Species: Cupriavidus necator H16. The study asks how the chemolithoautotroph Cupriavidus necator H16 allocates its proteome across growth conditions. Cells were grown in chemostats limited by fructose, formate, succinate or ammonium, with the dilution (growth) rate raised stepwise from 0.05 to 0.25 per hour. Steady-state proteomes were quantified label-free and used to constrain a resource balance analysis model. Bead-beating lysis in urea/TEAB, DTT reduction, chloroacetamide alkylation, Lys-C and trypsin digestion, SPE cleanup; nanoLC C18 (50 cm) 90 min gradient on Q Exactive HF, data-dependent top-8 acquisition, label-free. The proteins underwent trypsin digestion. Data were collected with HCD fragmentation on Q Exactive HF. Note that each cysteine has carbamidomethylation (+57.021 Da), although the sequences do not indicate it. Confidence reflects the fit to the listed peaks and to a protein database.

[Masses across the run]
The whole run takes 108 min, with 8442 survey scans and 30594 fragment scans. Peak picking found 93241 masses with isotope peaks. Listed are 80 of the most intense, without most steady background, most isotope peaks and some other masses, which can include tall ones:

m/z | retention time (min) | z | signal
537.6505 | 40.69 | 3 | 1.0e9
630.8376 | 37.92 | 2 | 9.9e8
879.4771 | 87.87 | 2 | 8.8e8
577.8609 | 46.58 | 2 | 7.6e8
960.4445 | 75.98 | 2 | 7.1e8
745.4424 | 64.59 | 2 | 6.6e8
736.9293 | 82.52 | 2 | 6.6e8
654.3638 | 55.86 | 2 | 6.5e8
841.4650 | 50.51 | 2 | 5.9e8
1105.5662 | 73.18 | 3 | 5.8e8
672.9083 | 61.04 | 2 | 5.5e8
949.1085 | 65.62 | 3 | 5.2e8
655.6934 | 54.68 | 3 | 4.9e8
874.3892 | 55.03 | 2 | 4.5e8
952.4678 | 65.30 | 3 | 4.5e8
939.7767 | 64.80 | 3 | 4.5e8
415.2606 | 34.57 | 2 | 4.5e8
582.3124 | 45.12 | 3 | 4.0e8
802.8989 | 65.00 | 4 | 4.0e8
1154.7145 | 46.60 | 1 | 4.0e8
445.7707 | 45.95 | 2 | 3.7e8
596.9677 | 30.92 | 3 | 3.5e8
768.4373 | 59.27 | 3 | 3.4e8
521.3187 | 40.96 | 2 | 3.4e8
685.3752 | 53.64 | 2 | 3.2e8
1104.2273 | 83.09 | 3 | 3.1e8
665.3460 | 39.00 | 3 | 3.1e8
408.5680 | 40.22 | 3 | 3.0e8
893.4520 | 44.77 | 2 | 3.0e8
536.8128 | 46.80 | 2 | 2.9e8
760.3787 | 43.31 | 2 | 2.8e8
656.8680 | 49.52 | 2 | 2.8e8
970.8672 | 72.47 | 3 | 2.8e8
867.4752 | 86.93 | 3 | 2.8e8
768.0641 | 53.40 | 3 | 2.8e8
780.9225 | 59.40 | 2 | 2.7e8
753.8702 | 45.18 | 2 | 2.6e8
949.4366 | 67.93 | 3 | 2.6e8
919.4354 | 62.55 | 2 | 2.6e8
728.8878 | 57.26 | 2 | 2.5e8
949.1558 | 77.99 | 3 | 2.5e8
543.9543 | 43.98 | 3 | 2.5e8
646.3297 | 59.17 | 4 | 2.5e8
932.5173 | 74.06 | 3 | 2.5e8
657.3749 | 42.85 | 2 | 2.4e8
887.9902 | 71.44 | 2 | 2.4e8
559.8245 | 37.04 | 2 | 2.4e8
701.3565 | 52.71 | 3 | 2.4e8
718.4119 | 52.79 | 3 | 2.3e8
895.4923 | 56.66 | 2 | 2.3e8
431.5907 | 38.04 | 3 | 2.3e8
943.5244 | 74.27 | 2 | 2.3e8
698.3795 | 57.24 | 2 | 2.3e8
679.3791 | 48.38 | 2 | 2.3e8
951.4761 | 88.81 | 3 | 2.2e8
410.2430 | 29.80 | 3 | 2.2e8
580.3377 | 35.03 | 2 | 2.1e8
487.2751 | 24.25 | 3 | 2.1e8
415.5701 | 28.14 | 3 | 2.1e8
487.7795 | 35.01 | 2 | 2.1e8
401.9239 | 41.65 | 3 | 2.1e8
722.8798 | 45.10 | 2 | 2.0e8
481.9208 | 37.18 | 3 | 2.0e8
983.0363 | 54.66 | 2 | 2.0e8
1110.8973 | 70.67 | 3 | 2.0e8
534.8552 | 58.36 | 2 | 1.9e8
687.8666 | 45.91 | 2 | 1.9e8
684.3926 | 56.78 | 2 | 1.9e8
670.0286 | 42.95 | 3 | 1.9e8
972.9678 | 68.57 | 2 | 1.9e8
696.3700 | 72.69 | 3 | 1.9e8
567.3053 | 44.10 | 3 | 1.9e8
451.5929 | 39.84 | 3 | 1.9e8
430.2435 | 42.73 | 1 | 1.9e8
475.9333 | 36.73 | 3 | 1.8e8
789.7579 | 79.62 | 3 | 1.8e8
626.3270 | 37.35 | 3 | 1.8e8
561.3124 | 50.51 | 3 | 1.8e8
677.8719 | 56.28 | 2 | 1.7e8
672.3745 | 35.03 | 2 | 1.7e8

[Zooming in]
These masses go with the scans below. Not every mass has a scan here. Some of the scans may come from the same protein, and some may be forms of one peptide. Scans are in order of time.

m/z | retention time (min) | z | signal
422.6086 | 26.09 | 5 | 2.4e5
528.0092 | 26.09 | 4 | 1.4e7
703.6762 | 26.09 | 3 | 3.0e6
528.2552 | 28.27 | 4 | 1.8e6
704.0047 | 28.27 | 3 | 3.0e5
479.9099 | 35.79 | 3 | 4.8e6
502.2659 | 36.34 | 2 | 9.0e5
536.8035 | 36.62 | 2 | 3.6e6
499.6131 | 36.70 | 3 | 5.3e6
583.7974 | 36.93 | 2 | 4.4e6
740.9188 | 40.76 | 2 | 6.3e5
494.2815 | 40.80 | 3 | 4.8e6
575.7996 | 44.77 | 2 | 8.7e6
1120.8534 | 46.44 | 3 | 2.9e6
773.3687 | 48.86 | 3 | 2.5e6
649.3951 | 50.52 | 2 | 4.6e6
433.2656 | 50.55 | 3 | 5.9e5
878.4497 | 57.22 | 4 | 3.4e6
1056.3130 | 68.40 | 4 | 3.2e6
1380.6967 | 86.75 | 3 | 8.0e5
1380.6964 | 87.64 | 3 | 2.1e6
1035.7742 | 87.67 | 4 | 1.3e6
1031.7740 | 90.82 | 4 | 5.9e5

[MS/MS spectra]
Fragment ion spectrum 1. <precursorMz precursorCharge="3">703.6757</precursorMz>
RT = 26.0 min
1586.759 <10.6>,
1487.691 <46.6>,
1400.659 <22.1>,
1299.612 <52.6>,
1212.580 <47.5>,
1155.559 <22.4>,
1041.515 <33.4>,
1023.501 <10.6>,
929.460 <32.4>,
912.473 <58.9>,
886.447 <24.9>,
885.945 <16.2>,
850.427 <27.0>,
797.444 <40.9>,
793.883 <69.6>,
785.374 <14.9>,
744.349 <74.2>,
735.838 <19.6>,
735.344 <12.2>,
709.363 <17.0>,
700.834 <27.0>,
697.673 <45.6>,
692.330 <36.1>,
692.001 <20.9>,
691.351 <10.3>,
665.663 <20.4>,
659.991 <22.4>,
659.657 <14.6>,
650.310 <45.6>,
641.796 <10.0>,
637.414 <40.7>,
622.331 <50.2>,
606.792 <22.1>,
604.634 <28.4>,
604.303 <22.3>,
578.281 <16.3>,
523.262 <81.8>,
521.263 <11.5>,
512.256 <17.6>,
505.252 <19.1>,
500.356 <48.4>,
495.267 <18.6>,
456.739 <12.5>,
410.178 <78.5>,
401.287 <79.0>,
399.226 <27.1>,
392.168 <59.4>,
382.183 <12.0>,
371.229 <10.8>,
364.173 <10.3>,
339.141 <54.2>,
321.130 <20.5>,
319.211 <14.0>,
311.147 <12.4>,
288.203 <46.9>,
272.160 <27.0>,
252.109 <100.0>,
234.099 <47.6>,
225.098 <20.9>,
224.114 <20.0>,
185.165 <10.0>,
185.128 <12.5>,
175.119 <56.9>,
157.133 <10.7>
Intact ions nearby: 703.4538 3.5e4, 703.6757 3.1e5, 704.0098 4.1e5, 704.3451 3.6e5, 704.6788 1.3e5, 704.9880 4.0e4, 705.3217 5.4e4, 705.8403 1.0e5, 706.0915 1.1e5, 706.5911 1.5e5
Peak labels: 157.133 AI-CO internal, 175.119 y1, 185.128 AI internal, 224.114 a3, 225.098 HS internal, 234.099 b3-H2O, 252.109 b3, 272.160 SAI internal, 288.203 y2, 311.147 a4, 319.211 y5^2, 321.130 b4-H2O, 339.141 b4, 371.229 SAIV internal, 382.183 a5, 392.168 b5-H2O, 399.226 y6^2, 401.287 y3, 410.178 b5, 456.739 y7^2, 495.267 a6, 500.356 y4, 505.252 b6-H2O, 512.256 y8-H2O^2, 521.263 y8^2, 523.262 b6, 578.281 y9^2, 606.792 y10^2, 622.331 b7, 637.414 y5, 641.796 y11-NH3^2, 650.310 y11^2, 665.663 y18^3, 691.351 b8-H2O, 697.673 parent-H2O^3, 700.834 y12^2, 709.363 b8, 735.344 y13-H2O^2, 735.838 y13-NH3^2, 744.349 y13^2, 785.374 y14-NH3^2, 793.883 y14^2, 797.444 y6, 850.427 y15^2, 885.945 y16^2, 886.447 y16^2 isotope, 912.473 y7, 929.460 y17^2, 1023.501 y8-H2O, 1041.515 y8, 1155.559 y9, 1212.580 y10, 1299.612 y11, 1400.659 y12, 1487.691 y13, 1586.759 y14
Candidate: GGHSAIVSTSGNEDCHVILR
Conf.: 99%
From: Phospho-2-dehydro-3-deoxyheptonate aldolase (aroG, A0AAE5ZC10)

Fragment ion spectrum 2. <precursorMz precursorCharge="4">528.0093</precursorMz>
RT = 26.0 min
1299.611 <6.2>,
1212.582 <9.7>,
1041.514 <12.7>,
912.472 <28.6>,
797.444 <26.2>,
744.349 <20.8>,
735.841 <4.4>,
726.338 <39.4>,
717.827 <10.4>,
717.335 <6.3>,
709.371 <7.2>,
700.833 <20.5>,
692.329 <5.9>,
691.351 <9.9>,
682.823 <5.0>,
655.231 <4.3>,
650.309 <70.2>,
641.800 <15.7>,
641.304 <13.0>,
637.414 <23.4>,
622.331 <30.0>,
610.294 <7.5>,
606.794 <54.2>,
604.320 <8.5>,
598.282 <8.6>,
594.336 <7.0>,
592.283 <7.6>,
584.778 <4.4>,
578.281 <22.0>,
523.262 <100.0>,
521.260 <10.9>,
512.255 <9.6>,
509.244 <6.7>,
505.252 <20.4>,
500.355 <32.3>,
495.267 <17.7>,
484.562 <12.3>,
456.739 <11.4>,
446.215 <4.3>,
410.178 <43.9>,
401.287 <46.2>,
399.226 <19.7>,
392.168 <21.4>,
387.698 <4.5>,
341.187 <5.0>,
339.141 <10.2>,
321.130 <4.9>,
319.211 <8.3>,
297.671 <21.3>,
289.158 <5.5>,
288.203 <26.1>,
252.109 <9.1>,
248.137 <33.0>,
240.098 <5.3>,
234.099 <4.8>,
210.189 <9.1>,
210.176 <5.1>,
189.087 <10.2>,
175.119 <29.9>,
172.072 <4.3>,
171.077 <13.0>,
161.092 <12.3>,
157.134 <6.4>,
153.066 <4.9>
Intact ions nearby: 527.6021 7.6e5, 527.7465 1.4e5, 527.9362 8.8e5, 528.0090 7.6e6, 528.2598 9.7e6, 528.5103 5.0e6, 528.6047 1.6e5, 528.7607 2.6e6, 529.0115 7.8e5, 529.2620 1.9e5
Same neutral mass as scan 1, at another charge and at about the same time. Shared peaks include that scan's y8^2, y9^2, y10, y10^2, y11, y11^2, y12^2 and y13^2.
Peak labels: 161.092 ST-CO internal, 171.077 ST-H2O internal, 172.072 GN internal, 175.119 y1, 189.087 ST internal, 234.099 b3-H2O, 252.109 b3, 288.203 y2, 319.211 y5^2, 321.130 b4-H2O, 339.141 b4, 392.168 b5-H2O, 399.226 y6^2, 401.287 y3, 410.178 b5, 456.739 y7^2, 495.267 a6, 500.355 y4, 505.252 b6-H2O, 512.255 y8-H2O^2, 521.260 y8^2, 523.262 b6, 578.281 y9^2, 594.336 a7, 598.282 y10-NH3^2, 604.320 b7-H2O, 606.794 y10^2, 622.331 b7, 637.414 y5, 641.304 y11-H2O^2, 641.800 y11-NH3^2, 650.309 y11^2, 691.351 b8-H2O, 700.833 y12^2, 735.841 y13-NH3^2, 744.349 y13^2, 797.444 y6, 912.472 y7, 1041.514 y8, 1212.582 y10, 1299.611 y11
Candidate: GGHSAIVSTSGNEDCHVILR
Conf.: 99%
From: Phospho-2-dehydro-3-deoxyheptonate aldolase (aroG, A0AAE5ZC10)

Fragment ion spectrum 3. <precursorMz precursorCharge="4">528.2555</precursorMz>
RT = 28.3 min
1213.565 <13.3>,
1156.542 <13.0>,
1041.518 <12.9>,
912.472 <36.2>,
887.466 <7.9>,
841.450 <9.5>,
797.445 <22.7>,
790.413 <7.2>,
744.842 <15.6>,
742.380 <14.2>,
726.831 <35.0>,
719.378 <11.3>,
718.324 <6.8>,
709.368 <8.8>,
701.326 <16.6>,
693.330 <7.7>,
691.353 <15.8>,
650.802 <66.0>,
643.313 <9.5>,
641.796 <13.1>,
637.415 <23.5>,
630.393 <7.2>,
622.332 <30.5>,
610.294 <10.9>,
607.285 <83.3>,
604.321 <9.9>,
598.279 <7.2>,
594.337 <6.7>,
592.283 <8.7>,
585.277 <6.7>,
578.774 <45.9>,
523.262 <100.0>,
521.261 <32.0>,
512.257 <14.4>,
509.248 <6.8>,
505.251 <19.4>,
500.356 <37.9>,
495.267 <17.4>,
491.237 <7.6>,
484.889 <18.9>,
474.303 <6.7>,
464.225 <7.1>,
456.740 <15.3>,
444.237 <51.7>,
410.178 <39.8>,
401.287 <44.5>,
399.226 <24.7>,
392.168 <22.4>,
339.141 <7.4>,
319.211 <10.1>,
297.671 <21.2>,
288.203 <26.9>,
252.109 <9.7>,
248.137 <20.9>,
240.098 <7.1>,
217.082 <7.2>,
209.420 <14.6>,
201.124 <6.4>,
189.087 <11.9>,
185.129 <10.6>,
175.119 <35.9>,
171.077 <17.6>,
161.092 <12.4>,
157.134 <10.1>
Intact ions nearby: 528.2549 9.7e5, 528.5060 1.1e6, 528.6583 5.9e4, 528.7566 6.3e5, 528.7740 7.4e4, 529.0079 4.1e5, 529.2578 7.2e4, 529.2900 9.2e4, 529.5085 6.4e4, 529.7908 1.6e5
Relative to scan 2, the neutral mass is about 0.98 Da heavier. Recurring here: that scan's y5, y5^2, y6, y6^2, y7, y7^2, y8 and y8^2. Shifted by that mass, divided by the ion's charge: scan 2's y9^2 to 578.774, y10 to 1213.565, y10^2 to 607.285, y11^2 to 650.802, y12^2 to 701.326.
Peak labels: 157.134 AI-CO internal, 161.092 ST-CO internal, 171.077 ST-H2O internal, 175.119 y1, 185.129 AI internal, 189.087 ST internal, 252.109 b3, 288.203 y2, 319.211 y5^2, 339.141 b4, 392.168 b5-H2O, 399.226 y6^2, 401.287 y3, 410.178 b5, 456.740 y7^2, 495.267 a6, 500.356 y4, 505.251 b6-H2O, 512.257 y8-H2O^2, 521.261 y8^2, 523.262 b6, 578.774 y9^2, 594.337 a7, 598.279 y10-H2O^2, 604.321 b7-H2O, 607.285 y10^2, 622.332 b7, 637.415 y5, 641.796 y11-H2O^2, 650.802 y11^2, 691.353 b8-H2O, 701.326 y12^2, 709.368 b8, 744.842 y13^2, 797.445 y6, 912.472 y7, 1041.518 y8, 1156.542 y9, 1213.565 y10
Candidate: GGHSAIVSTSGN[+0.9840]EDCHVILR
Conf.: 99%
From: Phospho-2-dehydro-3-deoxyheptonate aldolase (aroG, A0AAE5ZC10)

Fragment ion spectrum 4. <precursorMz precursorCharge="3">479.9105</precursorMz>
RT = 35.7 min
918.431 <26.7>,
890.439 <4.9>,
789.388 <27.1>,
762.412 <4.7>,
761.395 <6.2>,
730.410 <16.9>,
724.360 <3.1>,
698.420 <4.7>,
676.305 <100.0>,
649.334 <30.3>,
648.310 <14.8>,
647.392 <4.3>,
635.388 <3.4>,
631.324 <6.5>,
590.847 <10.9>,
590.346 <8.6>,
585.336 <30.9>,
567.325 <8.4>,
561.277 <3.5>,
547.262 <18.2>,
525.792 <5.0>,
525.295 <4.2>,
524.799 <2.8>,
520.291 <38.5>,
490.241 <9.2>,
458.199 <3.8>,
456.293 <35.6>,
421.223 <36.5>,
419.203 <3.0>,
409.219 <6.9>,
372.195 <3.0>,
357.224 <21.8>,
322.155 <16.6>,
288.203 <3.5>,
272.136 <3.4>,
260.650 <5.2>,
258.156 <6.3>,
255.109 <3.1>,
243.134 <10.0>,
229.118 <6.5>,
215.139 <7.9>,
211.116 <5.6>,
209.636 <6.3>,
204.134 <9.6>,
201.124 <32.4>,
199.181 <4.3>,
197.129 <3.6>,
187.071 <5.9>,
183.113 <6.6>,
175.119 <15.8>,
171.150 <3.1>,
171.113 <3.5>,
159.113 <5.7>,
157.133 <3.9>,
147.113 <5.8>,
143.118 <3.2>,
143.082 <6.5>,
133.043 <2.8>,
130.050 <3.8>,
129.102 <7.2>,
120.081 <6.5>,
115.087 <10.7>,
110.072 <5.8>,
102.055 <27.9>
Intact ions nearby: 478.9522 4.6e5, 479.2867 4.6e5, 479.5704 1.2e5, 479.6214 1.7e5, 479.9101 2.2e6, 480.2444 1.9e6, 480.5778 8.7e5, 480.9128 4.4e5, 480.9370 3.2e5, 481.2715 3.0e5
Peak labels: 102.055 Imm-E, 120.081 Imm-F, 175.119 y1, 187.071 GE internal, 201.124 EV-CO internal, 211.116 y3^2, 215.139 EL-CO internal, 229.118 EV internal, 243.134 EL internal, 255.109 b2-NH3, 258.156 y2-CH4SO, 260.650 y4^2, 272.136 b2, 322.155 y2, 357.224 y3-CH4SO, 419.203 b3, 421.223 y3, 456.293 y4-CH4SO, 490.241 b4, 520.291 y4, 547.262 b5, 585.336 y5-CH4SO, 631.324 y5-H2O, 648.310 a6, 649.334 y5, 676.305 b6, 698.420 y6-CH4SO, 761.395 a7, 762.412 y6, 789.388 b7, 890.439 a8, 918.431 b8
Candidate: DRFAGELEVVM[+15.9949]R
Conf.: 99%
From: Phospho-2-dehydro-3-deoxyheptonate aldolase (aroG, A0AAE5ZC10)

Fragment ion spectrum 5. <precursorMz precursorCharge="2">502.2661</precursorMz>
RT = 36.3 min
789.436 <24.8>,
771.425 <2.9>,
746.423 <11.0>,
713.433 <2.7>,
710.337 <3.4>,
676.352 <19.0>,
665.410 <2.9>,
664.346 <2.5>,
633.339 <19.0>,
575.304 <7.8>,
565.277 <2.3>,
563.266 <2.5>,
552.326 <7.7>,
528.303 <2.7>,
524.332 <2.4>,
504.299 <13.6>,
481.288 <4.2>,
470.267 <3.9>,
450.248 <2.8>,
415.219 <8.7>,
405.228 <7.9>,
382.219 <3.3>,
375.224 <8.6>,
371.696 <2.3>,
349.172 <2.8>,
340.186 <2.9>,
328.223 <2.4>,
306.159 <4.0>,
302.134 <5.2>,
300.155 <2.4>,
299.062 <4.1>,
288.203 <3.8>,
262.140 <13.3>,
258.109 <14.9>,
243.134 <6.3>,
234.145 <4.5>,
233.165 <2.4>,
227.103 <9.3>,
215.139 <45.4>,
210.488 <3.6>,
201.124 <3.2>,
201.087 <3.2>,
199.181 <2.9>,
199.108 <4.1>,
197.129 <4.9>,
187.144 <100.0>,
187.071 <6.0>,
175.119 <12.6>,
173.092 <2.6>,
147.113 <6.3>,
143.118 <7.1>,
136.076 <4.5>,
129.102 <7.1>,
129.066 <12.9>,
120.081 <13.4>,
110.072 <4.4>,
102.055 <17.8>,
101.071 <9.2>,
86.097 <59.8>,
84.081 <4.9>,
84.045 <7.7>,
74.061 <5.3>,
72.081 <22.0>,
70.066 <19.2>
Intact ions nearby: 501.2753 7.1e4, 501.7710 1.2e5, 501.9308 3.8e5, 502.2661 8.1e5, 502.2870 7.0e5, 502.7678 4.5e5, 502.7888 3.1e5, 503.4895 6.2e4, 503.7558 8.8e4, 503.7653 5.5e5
Peak labels: 72.081 Imm-V, 84.045 Imm-E-H2O, 86.097 Imm-L/I, 101.071 a2, 102.055 Imm-E, 129.066 b2, 175.119 y1, 258.109 b3, 300.155 GEL internal, 306.159 y2, 405.228 y3, 504.299 y4, 633.339 y5, 746.423 y6
Candidate: AGELEVVMR
Conf.: 99%
From: Phospho-2-dehydro-3-deoxyheptonate aldolase (aroG, A0AAE5ZC10)

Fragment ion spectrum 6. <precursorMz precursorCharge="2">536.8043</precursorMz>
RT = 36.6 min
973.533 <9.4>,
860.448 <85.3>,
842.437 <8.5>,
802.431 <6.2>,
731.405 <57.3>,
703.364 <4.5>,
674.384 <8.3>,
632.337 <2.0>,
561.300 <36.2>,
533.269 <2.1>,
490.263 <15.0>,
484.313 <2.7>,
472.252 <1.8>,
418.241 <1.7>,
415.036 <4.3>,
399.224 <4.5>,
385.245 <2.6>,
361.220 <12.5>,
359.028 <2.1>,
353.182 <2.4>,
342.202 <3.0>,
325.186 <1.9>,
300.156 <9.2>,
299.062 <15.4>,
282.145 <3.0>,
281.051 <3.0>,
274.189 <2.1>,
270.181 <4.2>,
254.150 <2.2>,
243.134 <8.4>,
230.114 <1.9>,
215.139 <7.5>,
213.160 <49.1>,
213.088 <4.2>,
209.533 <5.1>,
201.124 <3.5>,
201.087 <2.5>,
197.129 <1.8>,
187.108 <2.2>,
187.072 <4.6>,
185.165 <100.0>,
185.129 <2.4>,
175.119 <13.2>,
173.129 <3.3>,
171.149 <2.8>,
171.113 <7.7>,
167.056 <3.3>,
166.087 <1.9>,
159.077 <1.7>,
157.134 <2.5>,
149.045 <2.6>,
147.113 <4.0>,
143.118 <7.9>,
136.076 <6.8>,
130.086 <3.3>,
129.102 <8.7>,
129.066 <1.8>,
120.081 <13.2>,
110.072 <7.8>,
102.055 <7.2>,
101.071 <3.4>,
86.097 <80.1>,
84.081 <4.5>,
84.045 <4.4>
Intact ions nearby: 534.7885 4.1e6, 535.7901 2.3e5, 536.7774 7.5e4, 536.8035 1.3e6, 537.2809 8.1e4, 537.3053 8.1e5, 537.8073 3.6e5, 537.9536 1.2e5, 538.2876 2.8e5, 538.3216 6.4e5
Peak labels: 84.045 Imm-E-H2O, 86.097 Imm-L/I, 102.055 Imm-E, 143.118 GL-CO internal, 157.134 LA-CO internal, 159.077 EG-CO internal, 171.113 GL internal, 175.119 y1, 185.129 LA internal, 185.165 a2, 187.072 EG internal, 187.108 SV internal, 201.087 AE internal, 213.160 b2, 215.139 LE-CO internal, 243.134 LE internal, 274.189 y2, 282.145 LEG-H2O internal, 300.156 LEG internal, 342.202 b3, 361.220 y3, 399.224 b4, 472.252 y4-H2O, 490.263 y4, 561.300 y5, 674.384 y6, 731.405 y7, 842.437 y8-H2O, 860.448 y8, 973.533 y9
Candidate: VLEGLAESVR
Conf.: 99%
From: Phospho-2-dehydro-3-deoxyheptonate aldolase (aroG, A0AAE5ZC10)

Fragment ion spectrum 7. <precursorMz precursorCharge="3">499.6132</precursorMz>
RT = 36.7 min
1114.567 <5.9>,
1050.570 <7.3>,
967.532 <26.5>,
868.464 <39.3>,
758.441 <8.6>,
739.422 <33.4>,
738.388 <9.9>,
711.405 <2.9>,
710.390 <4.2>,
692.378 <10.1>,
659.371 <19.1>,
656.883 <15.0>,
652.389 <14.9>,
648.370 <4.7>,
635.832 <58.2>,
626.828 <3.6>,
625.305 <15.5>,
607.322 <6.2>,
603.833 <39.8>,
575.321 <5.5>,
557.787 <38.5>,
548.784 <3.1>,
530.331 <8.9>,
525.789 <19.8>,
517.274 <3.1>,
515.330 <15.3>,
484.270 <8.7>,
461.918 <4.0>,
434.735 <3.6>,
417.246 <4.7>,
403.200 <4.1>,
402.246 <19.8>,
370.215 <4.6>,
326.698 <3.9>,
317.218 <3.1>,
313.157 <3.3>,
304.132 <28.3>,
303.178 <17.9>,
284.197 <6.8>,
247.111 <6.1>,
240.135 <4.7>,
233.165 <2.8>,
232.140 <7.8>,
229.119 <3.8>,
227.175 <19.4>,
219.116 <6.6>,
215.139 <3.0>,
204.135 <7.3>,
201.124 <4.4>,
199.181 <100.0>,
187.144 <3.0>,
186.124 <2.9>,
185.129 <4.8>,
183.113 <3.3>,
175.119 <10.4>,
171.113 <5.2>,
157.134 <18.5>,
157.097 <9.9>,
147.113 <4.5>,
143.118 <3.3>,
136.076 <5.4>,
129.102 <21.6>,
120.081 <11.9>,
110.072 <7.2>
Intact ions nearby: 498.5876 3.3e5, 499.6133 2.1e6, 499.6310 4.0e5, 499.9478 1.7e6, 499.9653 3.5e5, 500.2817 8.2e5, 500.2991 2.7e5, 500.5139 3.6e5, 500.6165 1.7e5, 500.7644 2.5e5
Peak labels: 110.072 Imm-H, 129.102 GV-CO internal, 143.118 IG-CO internal, 157.097 GV internal, 171.113 IG internal, 175.119 y1, 199.181 a2, 201.124 VE-CO internal, 219.116 VM[+15.9949]-CO internal, 227.175 b2, 229.119 VE internal, 232.140 y2, 247.111 VM[+15.9949] internal, 284.197 b3, 303.178 y3, 304.132 GVM[+15.9949] internal, 326.698 y6^2, 370.215 y7^2, 402.246 y4, 403.200 GVM[+15.9949]V internal, 434.735 y8^2, 461.918 y13^3, 484.270 y9^2, 515.330 y5, 525.789 y10-CH4SO^2, 548.784 y10-H2O^2, 557.787 y10^2, 575.321 y11-CH4SO^2, 603.833 y12-CH4SO^2, 607.322 y11^2, 626.828 y12-H2O^2, 635.832 y12^2, 652.389 y6, 692.378 y13^2, 739.422 y7, 868.464 y8, 967.532 y9, 1050.570 y10-CH4SO, 1114.567 y10
Candidate: IIGVM[+15.9949]VESHLVAGR
Conf.: 99%
From: Phospho-2-dehydro-3-deoxyheptonate aldolase (aroG, A0AAE5ZC10)

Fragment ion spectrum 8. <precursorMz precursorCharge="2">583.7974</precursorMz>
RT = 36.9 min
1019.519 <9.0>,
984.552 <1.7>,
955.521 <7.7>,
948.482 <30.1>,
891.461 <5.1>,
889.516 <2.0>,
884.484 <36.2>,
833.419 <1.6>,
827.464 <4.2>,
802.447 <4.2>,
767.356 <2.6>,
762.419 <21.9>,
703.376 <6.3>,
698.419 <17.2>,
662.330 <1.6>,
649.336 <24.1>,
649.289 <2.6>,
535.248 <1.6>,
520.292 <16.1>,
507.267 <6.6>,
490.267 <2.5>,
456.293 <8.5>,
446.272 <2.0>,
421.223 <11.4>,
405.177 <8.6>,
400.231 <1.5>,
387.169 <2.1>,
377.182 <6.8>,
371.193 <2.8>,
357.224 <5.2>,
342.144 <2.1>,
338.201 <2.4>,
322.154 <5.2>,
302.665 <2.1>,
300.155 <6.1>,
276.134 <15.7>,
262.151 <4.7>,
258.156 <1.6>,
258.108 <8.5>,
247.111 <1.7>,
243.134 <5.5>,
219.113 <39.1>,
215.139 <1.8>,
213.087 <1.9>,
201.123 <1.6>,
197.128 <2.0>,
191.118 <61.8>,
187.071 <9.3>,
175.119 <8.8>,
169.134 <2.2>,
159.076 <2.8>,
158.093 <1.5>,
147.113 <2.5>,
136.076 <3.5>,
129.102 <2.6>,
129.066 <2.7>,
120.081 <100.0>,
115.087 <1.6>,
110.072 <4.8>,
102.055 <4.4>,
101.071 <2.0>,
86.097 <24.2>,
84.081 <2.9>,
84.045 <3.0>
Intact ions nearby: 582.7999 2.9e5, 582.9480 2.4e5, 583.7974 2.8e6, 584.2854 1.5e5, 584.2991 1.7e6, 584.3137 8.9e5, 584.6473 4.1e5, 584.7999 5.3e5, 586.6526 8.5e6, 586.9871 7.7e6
Relative to scan 4, the neutral mass is about 271.13 Da lighter. Recurring here: scan 4's y1, y2, y3, y4, y5 and y6. Moved by the same mass: that scan's b4 to 219.113 (b2 here), b5 to 276.134 (b3 here), b6 to 405.177 (b4 here).
Peak labels: 84.045 Imm-E-H2O, 86.097 Imm-L/I, 101.071 AG-CO internal, 102.055 Imm-E, 120.081 Imm-F, 129.066 AG internal, 158.093 y1-NH3, 159.076 GE-CO internal, 175.119 y1, 187.071 GE internal, 191.118 a2, 215.139 EL-CO internal, 219.113 b2, 243.134 EL internal, 247.111 VM[+15.9949] internal, 258.108 AGE internal, 258.156 y2-CH4SO, 276.134 b3, 300.155 GEL internal, 322.154 y2, 357.224 y3-CH4SO, 371.193 AGEL internal, 377.182 a4, 387.169 b4-H2O, 405.177 b4, 421.223 y3, 456.293 y4-CH4SO, 520.292 y4, 649.336 y5, 698.419 y6-CH4SO, 762.419 y6, 827.464 y7-CH4SO, 884.484 y8-CH4SO, 891.461 y7, 948.482 y8, 955.521 y9-CH4SO, 1019.519 y9
Candidate: FAGELEVVM[+15.9949]R
Conf.: 99%
From: Phospho-2-dehydro-3-deoxyheptonate aldolase (aroG, A0AAE5ZC10)

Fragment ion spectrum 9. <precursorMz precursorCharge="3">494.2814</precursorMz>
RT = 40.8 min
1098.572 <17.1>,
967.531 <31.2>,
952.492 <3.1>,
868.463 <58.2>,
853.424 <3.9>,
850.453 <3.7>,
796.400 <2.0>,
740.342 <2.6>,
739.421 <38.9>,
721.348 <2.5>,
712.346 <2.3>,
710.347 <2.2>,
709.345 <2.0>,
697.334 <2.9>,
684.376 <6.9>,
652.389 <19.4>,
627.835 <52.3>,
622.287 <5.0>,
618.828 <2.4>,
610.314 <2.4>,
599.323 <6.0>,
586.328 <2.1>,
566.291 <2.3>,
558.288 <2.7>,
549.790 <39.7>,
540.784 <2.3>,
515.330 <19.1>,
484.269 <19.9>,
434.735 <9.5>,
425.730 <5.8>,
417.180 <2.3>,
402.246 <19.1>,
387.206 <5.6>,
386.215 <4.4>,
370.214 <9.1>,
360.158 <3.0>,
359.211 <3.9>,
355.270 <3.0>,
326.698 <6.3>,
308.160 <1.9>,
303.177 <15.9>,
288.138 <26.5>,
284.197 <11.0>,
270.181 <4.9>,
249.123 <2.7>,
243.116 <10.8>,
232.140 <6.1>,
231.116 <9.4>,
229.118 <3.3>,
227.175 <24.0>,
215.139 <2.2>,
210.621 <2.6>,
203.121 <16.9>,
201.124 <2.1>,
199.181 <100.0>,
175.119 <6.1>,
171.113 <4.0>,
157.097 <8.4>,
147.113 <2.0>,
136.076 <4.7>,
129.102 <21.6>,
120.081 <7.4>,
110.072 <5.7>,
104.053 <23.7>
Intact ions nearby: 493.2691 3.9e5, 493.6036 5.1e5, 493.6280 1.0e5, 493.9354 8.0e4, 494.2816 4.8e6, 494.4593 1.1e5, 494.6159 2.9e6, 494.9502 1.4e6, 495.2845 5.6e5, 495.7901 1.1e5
Relative to scan 7, the neutral mass is about 16.00 Da lighter. The peaks in common include scan 7's y6, y6^2, y7, y7^2, y8, y8^2, y9 and y9^2. Shifted by that mass, divided by the ion's charge: scan 7's y10 to 1098.572, y10^2 to 549.790, y11^2 to 599.323, y12^2 to 627.835, y13^2 to 684.376.
Peak labels: 104.053 Imm-M, 110.072 Imm-H, 129.102 GV-CO internal, 157.097 GV internal, 171.113 IG internal, 175.119 y1, 199.181 a2, 201.124 VE-CO internal, 203.121 VM-CO internal, 227.175 b2, 229.118 VE internal, 231.116 VM internal, 232.140 y2, 270.181 IGV internal, 284.197 b3, 288.138 GVM internal, 303.177 y3, 326.698 y6^2, 360.158 MVE internal, 370.214 y7^2, 387.206 GVMV internal, 402.246 y4, 425.730 y8-H2O^2, 434.735 y8^2, 484.269 y9^2, 515.330 y5, 540.784 y10-H2O^2, 549.790 y10^2, 599.323 y11^2, 618.828 y12-H2O^2, 627.835 y12^2, 652.389 y6, 684.376 y13^2, 739.421 y7, 850.453 y8-H2O, 868.463 y8, 967.531 y9, 1098.572 y10
Candidate: IIGVMVESHLVAGR
Conf.: 99%
From: Phospho-2-dehydro-3-deoxyheptonate aldolase (aroG, A0AAE5ZC10)

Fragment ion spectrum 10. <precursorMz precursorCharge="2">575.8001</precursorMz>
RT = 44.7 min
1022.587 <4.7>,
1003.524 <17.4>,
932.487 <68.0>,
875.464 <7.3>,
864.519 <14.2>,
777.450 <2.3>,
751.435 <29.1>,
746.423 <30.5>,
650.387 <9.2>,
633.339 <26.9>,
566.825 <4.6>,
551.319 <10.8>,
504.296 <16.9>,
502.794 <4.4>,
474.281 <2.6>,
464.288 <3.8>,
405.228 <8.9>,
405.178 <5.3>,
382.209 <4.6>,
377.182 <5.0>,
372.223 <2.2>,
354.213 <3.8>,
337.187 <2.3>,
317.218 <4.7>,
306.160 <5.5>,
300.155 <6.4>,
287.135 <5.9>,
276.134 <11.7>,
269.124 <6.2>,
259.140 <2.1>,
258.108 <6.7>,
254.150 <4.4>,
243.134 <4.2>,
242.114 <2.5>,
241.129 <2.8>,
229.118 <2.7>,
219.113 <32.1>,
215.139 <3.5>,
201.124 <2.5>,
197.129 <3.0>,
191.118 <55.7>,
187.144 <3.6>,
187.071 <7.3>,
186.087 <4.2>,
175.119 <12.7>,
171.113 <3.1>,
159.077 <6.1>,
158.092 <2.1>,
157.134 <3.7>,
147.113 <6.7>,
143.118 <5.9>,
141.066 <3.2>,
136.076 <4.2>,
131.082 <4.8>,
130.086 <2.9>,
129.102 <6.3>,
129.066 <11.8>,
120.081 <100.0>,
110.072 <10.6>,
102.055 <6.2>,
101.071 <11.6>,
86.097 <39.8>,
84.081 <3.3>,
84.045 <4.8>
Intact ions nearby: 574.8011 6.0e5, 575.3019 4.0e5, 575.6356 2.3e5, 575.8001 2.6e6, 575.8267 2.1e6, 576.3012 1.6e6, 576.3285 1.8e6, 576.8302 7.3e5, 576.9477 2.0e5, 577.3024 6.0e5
Compared with scan 8, this peptide measures about 15.99 Da lighter. The peaks in common include scan 8's b2, b3, b4 and y1. Moved by the same mass: scan 8's y2 to 306.160, y3 to 405.228, y4 to 504.296, y5 to 633.339, y6 to 746.423.
Peak labels: 84.045 Imm-E-H2O, 86.097 Imm-L/I, 102.055 Imm-E, 120.081 Imm-F, 158.092 y1-NH3, 159.077 GE-CO internal, 175.119 y1, 187.071 GE internal, 191.118 a2, 201.124 EV-CO internal, 215.139 EL-CO internal, 219.113 b2, 229.118 EV internal, 243.134 EL internal, 258.108 AGE internal, 276.134 b3, 300.155 GEL internal, 306.160 y2, 377.182 a4, 405.178 b4, 405.228 y3, 504.296 y4, 633.339 y5, 746.423 y6, 875.464 y7, 932.487 y8, 1003.524 y9
Candidate: FAGELEVVMR
Conf.: 99%
From: Phospho-2-dehydro-3-deoxyheptonate aldolase (aroG, A0AAE5ZC10)
Likely co-fragmented peptide: GAGTLTVSFGIK/2 at m/z 575.83, with 129.066 b2, 147.113 y1, 186.087 b3, 287.135 b4, 317.218 y3, 464.288 y4, 551.319 y5, 650.387 y6, 751.435 y7, 864.519 y8, 1022.587 y10

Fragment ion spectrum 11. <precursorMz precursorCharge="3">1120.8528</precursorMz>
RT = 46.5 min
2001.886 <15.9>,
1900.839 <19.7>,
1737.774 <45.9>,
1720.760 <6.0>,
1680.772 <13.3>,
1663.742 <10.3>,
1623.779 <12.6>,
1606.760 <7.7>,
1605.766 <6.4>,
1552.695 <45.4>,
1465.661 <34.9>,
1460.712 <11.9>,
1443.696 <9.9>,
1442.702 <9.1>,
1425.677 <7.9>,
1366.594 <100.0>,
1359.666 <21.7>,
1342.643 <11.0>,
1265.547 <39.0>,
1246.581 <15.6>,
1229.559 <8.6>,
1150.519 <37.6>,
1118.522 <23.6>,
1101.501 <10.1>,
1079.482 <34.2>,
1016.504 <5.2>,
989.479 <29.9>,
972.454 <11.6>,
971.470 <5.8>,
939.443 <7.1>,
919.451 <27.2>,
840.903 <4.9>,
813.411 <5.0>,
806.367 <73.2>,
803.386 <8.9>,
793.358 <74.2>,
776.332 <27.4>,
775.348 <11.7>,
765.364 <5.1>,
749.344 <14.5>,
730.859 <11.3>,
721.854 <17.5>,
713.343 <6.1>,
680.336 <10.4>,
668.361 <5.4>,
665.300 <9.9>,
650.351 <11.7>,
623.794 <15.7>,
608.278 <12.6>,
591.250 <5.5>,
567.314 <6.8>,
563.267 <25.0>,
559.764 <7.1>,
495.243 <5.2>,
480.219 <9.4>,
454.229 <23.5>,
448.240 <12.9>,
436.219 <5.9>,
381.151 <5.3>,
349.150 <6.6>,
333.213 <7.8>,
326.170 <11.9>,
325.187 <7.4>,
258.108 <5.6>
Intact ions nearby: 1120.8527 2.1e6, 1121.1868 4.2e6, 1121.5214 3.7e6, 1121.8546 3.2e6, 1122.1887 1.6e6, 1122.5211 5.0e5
Peak labels: 258.108 EQ internal, 325.187 QPV internal, 326.170 PVE internal, 333.213 y3, 349.150 YGQ internal, 381.151 b3, 448.240 y4, 454.229 QPVE internal, 480.219 b4, 495.243 b9^2, 559.764 b10^2, 563.267 y5, 567.314 PVEQL internal, 591.250 b5-NH3, 608.278 b5, 623.794 b11^2, 665.300 b6, 668.361 PVEQLT internal, 680.336 b12^2, 721.854 b13-H2O^2, 730.859 b13^2, 749.344 y6, 765.364 a7, 775.348 b7-H2O, 776.332 b7-NH3, 793.358 b7, 803.386 b14-H2O^2, 806.367 y7, 840.903 b15^2, 919.451 y8, 939.443 b17-H2O^2, 971.470 b9-H2O, 972.454 b9-NH3, 989.479 b9, 1079.482 y9, 1101.501 b10-NH3, 1118.522 b10, 1150.519 y10, 1229.559 b11-NH3, 1246.581 b11, 1265.547 y11, 1342.643 b12-NH3, 1359.666 b12, 1366.594 y12, 1442.702 b13-H2O, 1443.696 b13-NH3, 1460.712 b13, 1465.661 y13, 1552.695 y14, 1605.766 b14-H2O, 1606.760 b14-NH3, 1623.779 b14, 1680.772 parent^2, 1720.760 y16-NH3, 1737.774 y16, 1900.839 y17, 2001.886 y18
Candidate: QDHVQGQPVEQLTYGQSVTDACIGWDDSVK
Conf.: 99%
From: Phospho-2-dehydro-3-deoxyheptonate aldolase (aroG, A0AAE5ZC10)

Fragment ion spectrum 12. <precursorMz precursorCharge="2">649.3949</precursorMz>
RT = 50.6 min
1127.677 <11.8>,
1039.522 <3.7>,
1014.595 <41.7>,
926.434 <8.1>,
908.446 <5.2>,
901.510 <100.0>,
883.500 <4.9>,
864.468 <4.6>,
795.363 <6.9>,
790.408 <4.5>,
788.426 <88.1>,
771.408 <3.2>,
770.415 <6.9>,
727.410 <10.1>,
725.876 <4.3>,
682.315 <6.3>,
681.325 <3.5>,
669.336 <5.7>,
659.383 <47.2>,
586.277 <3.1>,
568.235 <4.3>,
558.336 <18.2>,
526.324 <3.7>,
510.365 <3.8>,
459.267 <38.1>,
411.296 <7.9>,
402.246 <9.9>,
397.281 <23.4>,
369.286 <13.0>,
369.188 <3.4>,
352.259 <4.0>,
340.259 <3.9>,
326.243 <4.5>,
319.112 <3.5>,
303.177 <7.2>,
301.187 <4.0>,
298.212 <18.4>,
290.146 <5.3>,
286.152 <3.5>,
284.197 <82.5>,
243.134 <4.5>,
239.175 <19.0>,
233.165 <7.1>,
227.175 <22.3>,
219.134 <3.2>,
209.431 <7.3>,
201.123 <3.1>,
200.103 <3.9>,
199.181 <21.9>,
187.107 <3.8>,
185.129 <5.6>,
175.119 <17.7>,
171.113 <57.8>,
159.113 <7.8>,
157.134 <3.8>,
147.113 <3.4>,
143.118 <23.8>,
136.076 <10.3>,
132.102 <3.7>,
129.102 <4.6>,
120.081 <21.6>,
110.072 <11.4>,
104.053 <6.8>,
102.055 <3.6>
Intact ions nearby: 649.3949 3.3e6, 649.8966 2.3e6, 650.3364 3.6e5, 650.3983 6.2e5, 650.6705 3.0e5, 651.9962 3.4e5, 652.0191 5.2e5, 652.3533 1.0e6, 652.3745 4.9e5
Peak labels: 102.055 Imm-E, 143.118 a2, 157.134 AL-CO internal, 171.113 b2, 175.119 y1, 185.129 AL internal, 199.181 LL-CO internal, 201.123 TV internal, 227.175 LL internal, 243.134 LE internal, 284.197 b3, 286.152 y2-NH3, 298.212 ALL internal, 303.177 y2, 340.259 LLL internal, 369.286 a4, 397.281 b4, 402.246 y3, 411.296 ALLL internal, 459.267 y4, 510.365 b5, 558.336 y5, 659.383 y6, 770.415 y7-H2O, 788.426 y7, 883.500 y8-H2O, 901.510 y8, 1014.595 y9, 1127.677 y10
Candidate: VALLLETVGVQR
Conf.: 99%
From: Glutathione S-transferase (H16_A0176, Q0KF93)

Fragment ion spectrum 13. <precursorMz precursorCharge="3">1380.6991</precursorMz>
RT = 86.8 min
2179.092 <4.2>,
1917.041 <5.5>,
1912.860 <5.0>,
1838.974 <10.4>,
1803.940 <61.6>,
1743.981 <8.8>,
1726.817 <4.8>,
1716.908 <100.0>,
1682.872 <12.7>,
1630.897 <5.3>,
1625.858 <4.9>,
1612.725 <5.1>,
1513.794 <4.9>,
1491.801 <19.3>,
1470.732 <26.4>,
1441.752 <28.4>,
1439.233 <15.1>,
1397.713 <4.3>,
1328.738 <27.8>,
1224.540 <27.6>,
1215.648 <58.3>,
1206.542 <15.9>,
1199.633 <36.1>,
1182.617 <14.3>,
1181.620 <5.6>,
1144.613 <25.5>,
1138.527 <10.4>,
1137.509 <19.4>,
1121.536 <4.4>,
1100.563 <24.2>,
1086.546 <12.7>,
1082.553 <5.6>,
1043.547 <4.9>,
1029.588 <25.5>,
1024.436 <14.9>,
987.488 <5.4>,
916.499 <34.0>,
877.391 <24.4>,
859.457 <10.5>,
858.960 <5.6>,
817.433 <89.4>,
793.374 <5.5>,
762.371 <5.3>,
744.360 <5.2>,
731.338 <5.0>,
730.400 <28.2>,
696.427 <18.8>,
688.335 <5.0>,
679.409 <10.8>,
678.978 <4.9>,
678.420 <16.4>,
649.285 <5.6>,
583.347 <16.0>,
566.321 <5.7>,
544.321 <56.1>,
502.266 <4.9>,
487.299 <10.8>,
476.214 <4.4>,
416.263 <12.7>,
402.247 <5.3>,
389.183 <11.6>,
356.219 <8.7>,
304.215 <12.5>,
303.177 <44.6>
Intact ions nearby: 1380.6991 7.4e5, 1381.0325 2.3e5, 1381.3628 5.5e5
Peak labels: 303.177 y3, 356.219 b3, 389.183 PQY internal, 416.263 y4, 476.214 SPQY internal, 487.299 y5, 502.266 PQYI internal, 544.321 y6, 566.321 b5-NH3, 583.347 b5, 649.285 PTGTEY internal, 678.420 b6-H2O, 679.409 b6-NH3, 688.335 PQYIAD internal, 696.427 b6, 730.400 y7, 817.433 y8, 858.960 y16^2, 859.457 y16^2 isotope, 916.499 y9, 1029.588 y10, 1043.547 b9, 1082.553 b10-H2O, 1100.563 b10, 1144.613 y11, 1181.620 b11-H2O, 1182.617 b11-NH3, 1199.633 b11, 1215.648 y12, 1328.738 y13, 1470.732 y27^2, 1491.801 y14, 1716.908 y16, 1803.940 y17, 1917.041 y18, 2179.092 y20
Candidate: ELLLNISEMGVPTGTEYLDM[+15.9949]ISPQYIADLVSWGAIGAR at M+1
Conf.: 99%
From: Phospho-2-dehydro-3-deoxyheptonate aldolase (aroG, A0AAE5ZC10)

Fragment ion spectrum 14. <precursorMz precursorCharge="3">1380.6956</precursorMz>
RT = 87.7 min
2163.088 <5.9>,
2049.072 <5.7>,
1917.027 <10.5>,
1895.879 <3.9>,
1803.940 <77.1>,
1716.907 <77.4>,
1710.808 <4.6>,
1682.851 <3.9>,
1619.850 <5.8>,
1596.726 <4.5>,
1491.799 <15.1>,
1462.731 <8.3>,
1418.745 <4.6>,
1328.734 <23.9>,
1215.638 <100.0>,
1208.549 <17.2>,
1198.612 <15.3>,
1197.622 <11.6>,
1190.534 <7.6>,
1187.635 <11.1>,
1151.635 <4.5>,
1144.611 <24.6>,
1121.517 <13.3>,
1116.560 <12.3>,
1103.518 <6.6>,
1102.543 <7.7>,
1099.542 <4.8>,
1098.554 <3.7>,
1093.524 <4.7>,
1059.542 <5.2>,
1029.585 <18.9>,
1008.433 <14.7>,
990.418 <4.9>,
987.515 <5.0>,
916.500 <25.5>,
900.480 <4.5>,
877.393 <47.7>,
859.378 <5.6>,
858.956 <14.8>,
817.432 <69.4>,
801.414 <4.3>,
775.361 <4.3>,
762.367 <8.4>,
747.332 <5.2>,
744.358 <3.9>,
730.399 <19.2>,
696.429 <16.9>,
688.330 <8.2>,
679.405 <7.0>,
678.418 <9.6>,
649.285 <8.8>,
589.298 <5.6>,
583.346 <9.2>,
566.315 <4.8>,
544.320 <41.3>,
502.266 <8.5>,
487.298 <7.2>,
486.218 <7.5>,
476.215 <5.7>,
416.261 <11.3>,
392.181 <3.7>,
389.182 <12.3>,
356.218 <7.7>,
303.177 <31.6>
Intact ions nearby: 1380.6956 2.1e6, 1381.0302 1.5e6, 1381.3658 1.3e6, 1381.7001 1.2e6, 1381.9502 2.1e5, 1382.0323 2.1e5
Peak labels: 303.177 y3, 356.218 b3, 389.182 PQY internal, 392.181 YLD internal, 416.261 y4, 476.215 SPQY internal, 486.218 PTGTE internal, 487.298 y5, 502.266 PQYI internal, 544.320 y6, 566.315 b5-NH3, 583.346 b5, 649.285 PTGTEY internal, 678.418 b6-H2O, 679.405 b6-NH3, 688.330 PQYIAD internal, 696.429 b6, 730.399 y7, 817.432 y8, 858.956 y16^2, 916.500 y9, 1029.585 y10, 1059.542 b9, 1098.554 b10-H2O, 1099.542 b10-NH3, 1116.560 b10, 1144.611 y11, 1151.635 b11-CH4SO, 1187.635 a11, 1197.622 b11-H2O, 1198.612 b11-NH3, 1215.638 b11, 1328.734 y13, 1462.731 y27^2, 1491.799 y14, 1619.850 y15, 1716.907 y16, 1803.940 y17, 1917.027 y18, 2163.088 y20
Candidate: ELLLNISEM[+15.9949]GVPTGTEYLDMISPQYIADLVSWGAIGAR at M+1
Conf.: 99%
From: Phospho-2-dehydro-3-deoxyheptonate aldolase (aroG, A0AAE5ZC10)

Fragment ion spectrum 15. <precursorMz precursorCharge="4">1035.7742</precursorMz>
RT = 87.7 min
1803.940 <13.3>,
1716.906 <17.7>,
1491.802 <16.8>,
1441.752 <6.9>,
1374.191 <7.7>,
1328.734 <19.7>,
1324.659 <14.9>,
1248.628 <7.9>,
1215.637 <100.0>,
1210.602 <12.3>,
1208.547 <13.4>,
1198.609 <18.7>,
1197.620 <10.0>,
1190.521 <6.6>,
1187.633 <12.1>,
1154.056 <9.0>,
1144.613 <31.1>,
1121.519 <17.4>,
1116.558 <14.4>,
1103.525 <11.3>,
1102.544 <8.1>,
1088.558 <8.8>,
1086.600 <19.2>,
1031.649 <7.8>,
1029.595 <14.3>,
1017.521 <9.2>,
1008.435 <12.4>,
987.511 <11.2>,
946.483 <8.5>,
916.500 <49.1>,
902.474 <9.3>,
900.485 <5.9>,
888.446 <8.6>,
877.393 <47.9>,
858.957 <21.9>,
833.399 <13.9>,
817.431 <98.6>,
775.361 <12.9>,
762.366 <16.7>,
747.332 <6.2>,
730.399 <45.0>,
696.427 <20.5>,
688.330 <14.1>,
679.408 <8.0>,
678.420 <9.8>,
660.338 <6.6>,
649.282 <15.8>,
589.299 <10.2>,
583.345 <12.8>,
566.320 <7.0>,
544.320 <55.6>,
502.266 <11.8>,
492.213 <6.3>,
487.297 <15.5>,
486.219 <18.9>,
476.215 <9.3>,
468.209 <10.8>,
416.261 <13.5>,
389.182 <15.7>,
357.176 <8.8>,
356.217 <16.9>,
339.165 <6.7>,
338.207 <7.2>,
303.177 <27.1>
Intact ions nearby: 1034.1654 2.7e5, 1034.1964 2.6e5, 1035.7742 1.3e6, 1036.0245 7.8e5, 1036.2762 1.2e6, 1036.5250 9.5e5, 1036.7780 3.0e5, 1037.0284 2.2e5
Peak labels: 303.177 y3, 338.207 b3-H2O, 356.217 b3, 357.176 PTGT internal, 389.182 PQY internal, 416.261 y4, 476.215 SPQY internal, 486.219 PTGTE internal, 487.297 y5, 502.266 PQYI internal, 544.320 y6, 566.320 b5-NH3, 583.345 b5, 649.282 PTGTEY internal, 678.420 b6-H2O, 679.408 b6-NH3, 688.330 PQYIAD internal, 696.427 b6, 730.399 y7, 817.431 y8, 858.957 y16^2, 902.474 y17^2, 916.500 y9, 1088.558 a10, 1116.558 b10, 1144.613 y11, 1187.633 a11, 1197.620 b11-H2O, 1198.609 b11-NH3, 1215.637 b11, 1328.734 y13, 1491.802 y14, 1716.906 y16, 1803.940 y17
Candidate: ELLLNISEM[+15.9949]GVPTGTEYLDMISPQYIADLVSWGAIGAR at M+1
Conf.: 85%
From: Phospho-2-dehydro-3-deoxyheptonate aldolase (aroG, A0AAE5ZC10)

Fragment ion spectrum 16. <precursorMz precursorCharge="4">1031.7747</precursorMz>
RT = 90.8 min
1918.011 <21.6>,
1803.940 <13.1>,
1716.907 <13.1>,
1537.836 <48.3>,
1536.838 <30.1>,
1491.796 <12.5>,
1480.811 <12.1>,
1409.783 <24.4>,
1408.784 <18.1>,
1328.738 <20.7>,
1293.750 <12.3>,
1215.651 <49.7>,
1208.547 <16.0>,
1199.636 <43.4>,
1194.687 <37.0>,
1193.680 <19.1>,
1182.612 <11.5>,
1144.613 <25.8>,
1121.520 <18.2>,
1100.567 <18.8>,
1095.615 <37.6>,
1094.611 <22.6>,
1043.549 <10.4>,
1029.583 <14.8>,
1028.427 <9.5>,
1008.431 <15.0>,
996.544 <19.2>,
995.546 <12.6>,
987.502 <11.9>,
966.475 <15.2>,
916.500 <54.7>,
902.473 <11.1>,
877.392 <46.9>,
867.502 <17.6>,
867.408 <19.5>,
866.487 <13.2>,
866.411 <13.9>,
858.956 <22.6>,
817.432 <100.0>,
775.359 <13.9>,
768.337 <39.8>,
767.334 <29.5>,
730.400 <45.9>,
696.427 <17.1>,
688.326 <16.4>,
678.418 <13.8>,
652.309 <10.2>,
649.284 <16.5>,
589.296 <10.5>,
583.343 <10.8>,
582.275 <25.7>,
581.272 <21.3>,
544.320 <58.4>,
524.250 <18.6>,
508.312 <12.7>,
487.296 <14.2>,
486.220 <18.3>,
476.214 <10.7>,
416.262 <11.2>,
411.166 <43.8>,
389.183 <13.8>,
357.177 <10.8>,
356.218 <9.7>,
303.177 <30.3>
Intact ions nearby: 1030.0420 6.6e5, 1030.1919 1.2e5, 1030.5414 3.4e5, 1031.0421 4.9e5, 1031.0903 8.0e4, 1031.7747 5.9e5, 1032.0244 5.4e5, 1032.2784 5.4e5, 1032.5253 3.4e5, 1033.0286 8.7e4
Peak labels: 303.177 y3, 356.218 b3, 357.177 PTGT internal, 389.183 PQY internal, 416.262 y4, 476.214 SPQY internal, 486.220 PTGTE internal, 487.296 y5, 544.320 y6, 583.343 b5, 649.284 PTGTEY internal, 678.418 b6-H2O, 688.326 PQYIAD internal, 696.427 b6, 730.400 y7, 817.432 y8, 858.956 y16^2, 902.473 y17^2, 916.500 y9, 1029.583 y10, 1043.549 b9, 1100.567 b10, 1144.613 y11, 1182.612 b11-NH3, 1199.636 b11, 1215.651 y12, 1328.738 y13, 1491.796 y14, 1716.907 y16, 1803.940 y17
Candidate: ELLLNISEMGVPTGTEYLDMISPQYIADLVSWGAIGAR at M+1
Conf.: 99%
From: Phospho-2-dehydro-3-deoxyheptonate aldolase (aroG, A0AAE5ZC10)

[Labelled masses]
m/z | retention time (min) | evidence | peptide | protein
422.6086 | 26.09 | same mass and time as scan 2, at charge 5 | GGHSAIVSTSGNEDCHVILR | aroG
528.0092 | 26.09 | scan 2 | GGHSAIVSTSGNEDCHVILR | aroG
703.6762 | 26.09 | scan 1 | GGHSAIVSTSGNEDCHVILR | aroG
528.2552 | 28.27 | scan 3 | GGHSAIVSTSGN[+0.9840]EDCHVILR | aroG
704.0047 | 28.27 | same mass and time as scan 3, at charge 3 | GGHSAIVSTSGN[+0.9840]EDCHVILR | aroG
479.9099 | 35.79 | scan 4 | DRFAGELEVVM[+15.9949]R | aroG
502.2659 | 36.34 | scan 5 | AGELEVVMR | aroG
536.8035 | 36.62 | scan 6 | VLEGLAESVR | aroG
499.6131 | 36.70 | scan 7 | IIGVM[+15.9949]VESHLVAGR | aroG
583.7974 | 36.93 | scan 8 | FAGELEVVM[+15.9949]R | aroG
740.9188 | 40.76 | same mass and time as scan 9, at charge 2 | IIGVMVESHLVAGR | aroG
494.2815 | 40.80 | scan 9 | IIGVMVESHLVAGR | aroG
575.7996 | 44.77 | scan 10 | FAGELEVVMR | aroG
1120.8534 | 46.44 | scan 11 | QDHVQGQPVEQLTYGQSVTDACIGWDDSVK | aroG
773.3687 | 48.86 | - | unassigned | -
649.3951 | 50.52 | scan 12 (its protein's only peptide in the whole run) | VALLLETVGVQR | Glutathione S-transferase (Q0KF93) (rests on one peptide)
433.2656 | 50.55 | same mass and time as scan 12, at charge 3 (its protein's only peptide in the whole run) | VALLLETVGVQR | Glutathione S-transferase (Q0KF93) (rests on one peptide)
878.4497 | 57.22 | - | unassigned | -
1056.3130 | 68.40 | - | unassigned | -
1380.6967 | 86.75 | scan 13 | ELLLNISEMGVPTGTEYLDM[+15.9949]ISPQYIADLVSWGAIGAR at M+1 | aroG
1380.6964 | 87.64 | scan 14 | ELLLNISEM[+15.9949]GVPTGTEYLDMISPQYIADLVSWGAIGAR at M+1 | aroG
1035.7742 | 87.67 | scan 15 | ELLLNISEM[+15.9949]GVPTGTEYLDMISPQYIADLVSWGAIGAR at M+1 | aroG
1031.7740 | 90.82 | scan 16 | ELLLNISEMGVPTGTEYLDMISPQYIADLVSWGAIGAR at M+1 | aroG

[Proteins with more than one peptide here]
- Scans 1, 2, 3, 4, 5, 6, 7, 8, 9, 10, 11, 13, 14, 15 and 16: 8 peptides of Phospho-2-dehydro-3-deoxyheptonate aldolase (aroG, A0AAE5ZC10). These scans cover residues 82-93, 129-166, 216-235 and 297-350 of its 360 residues.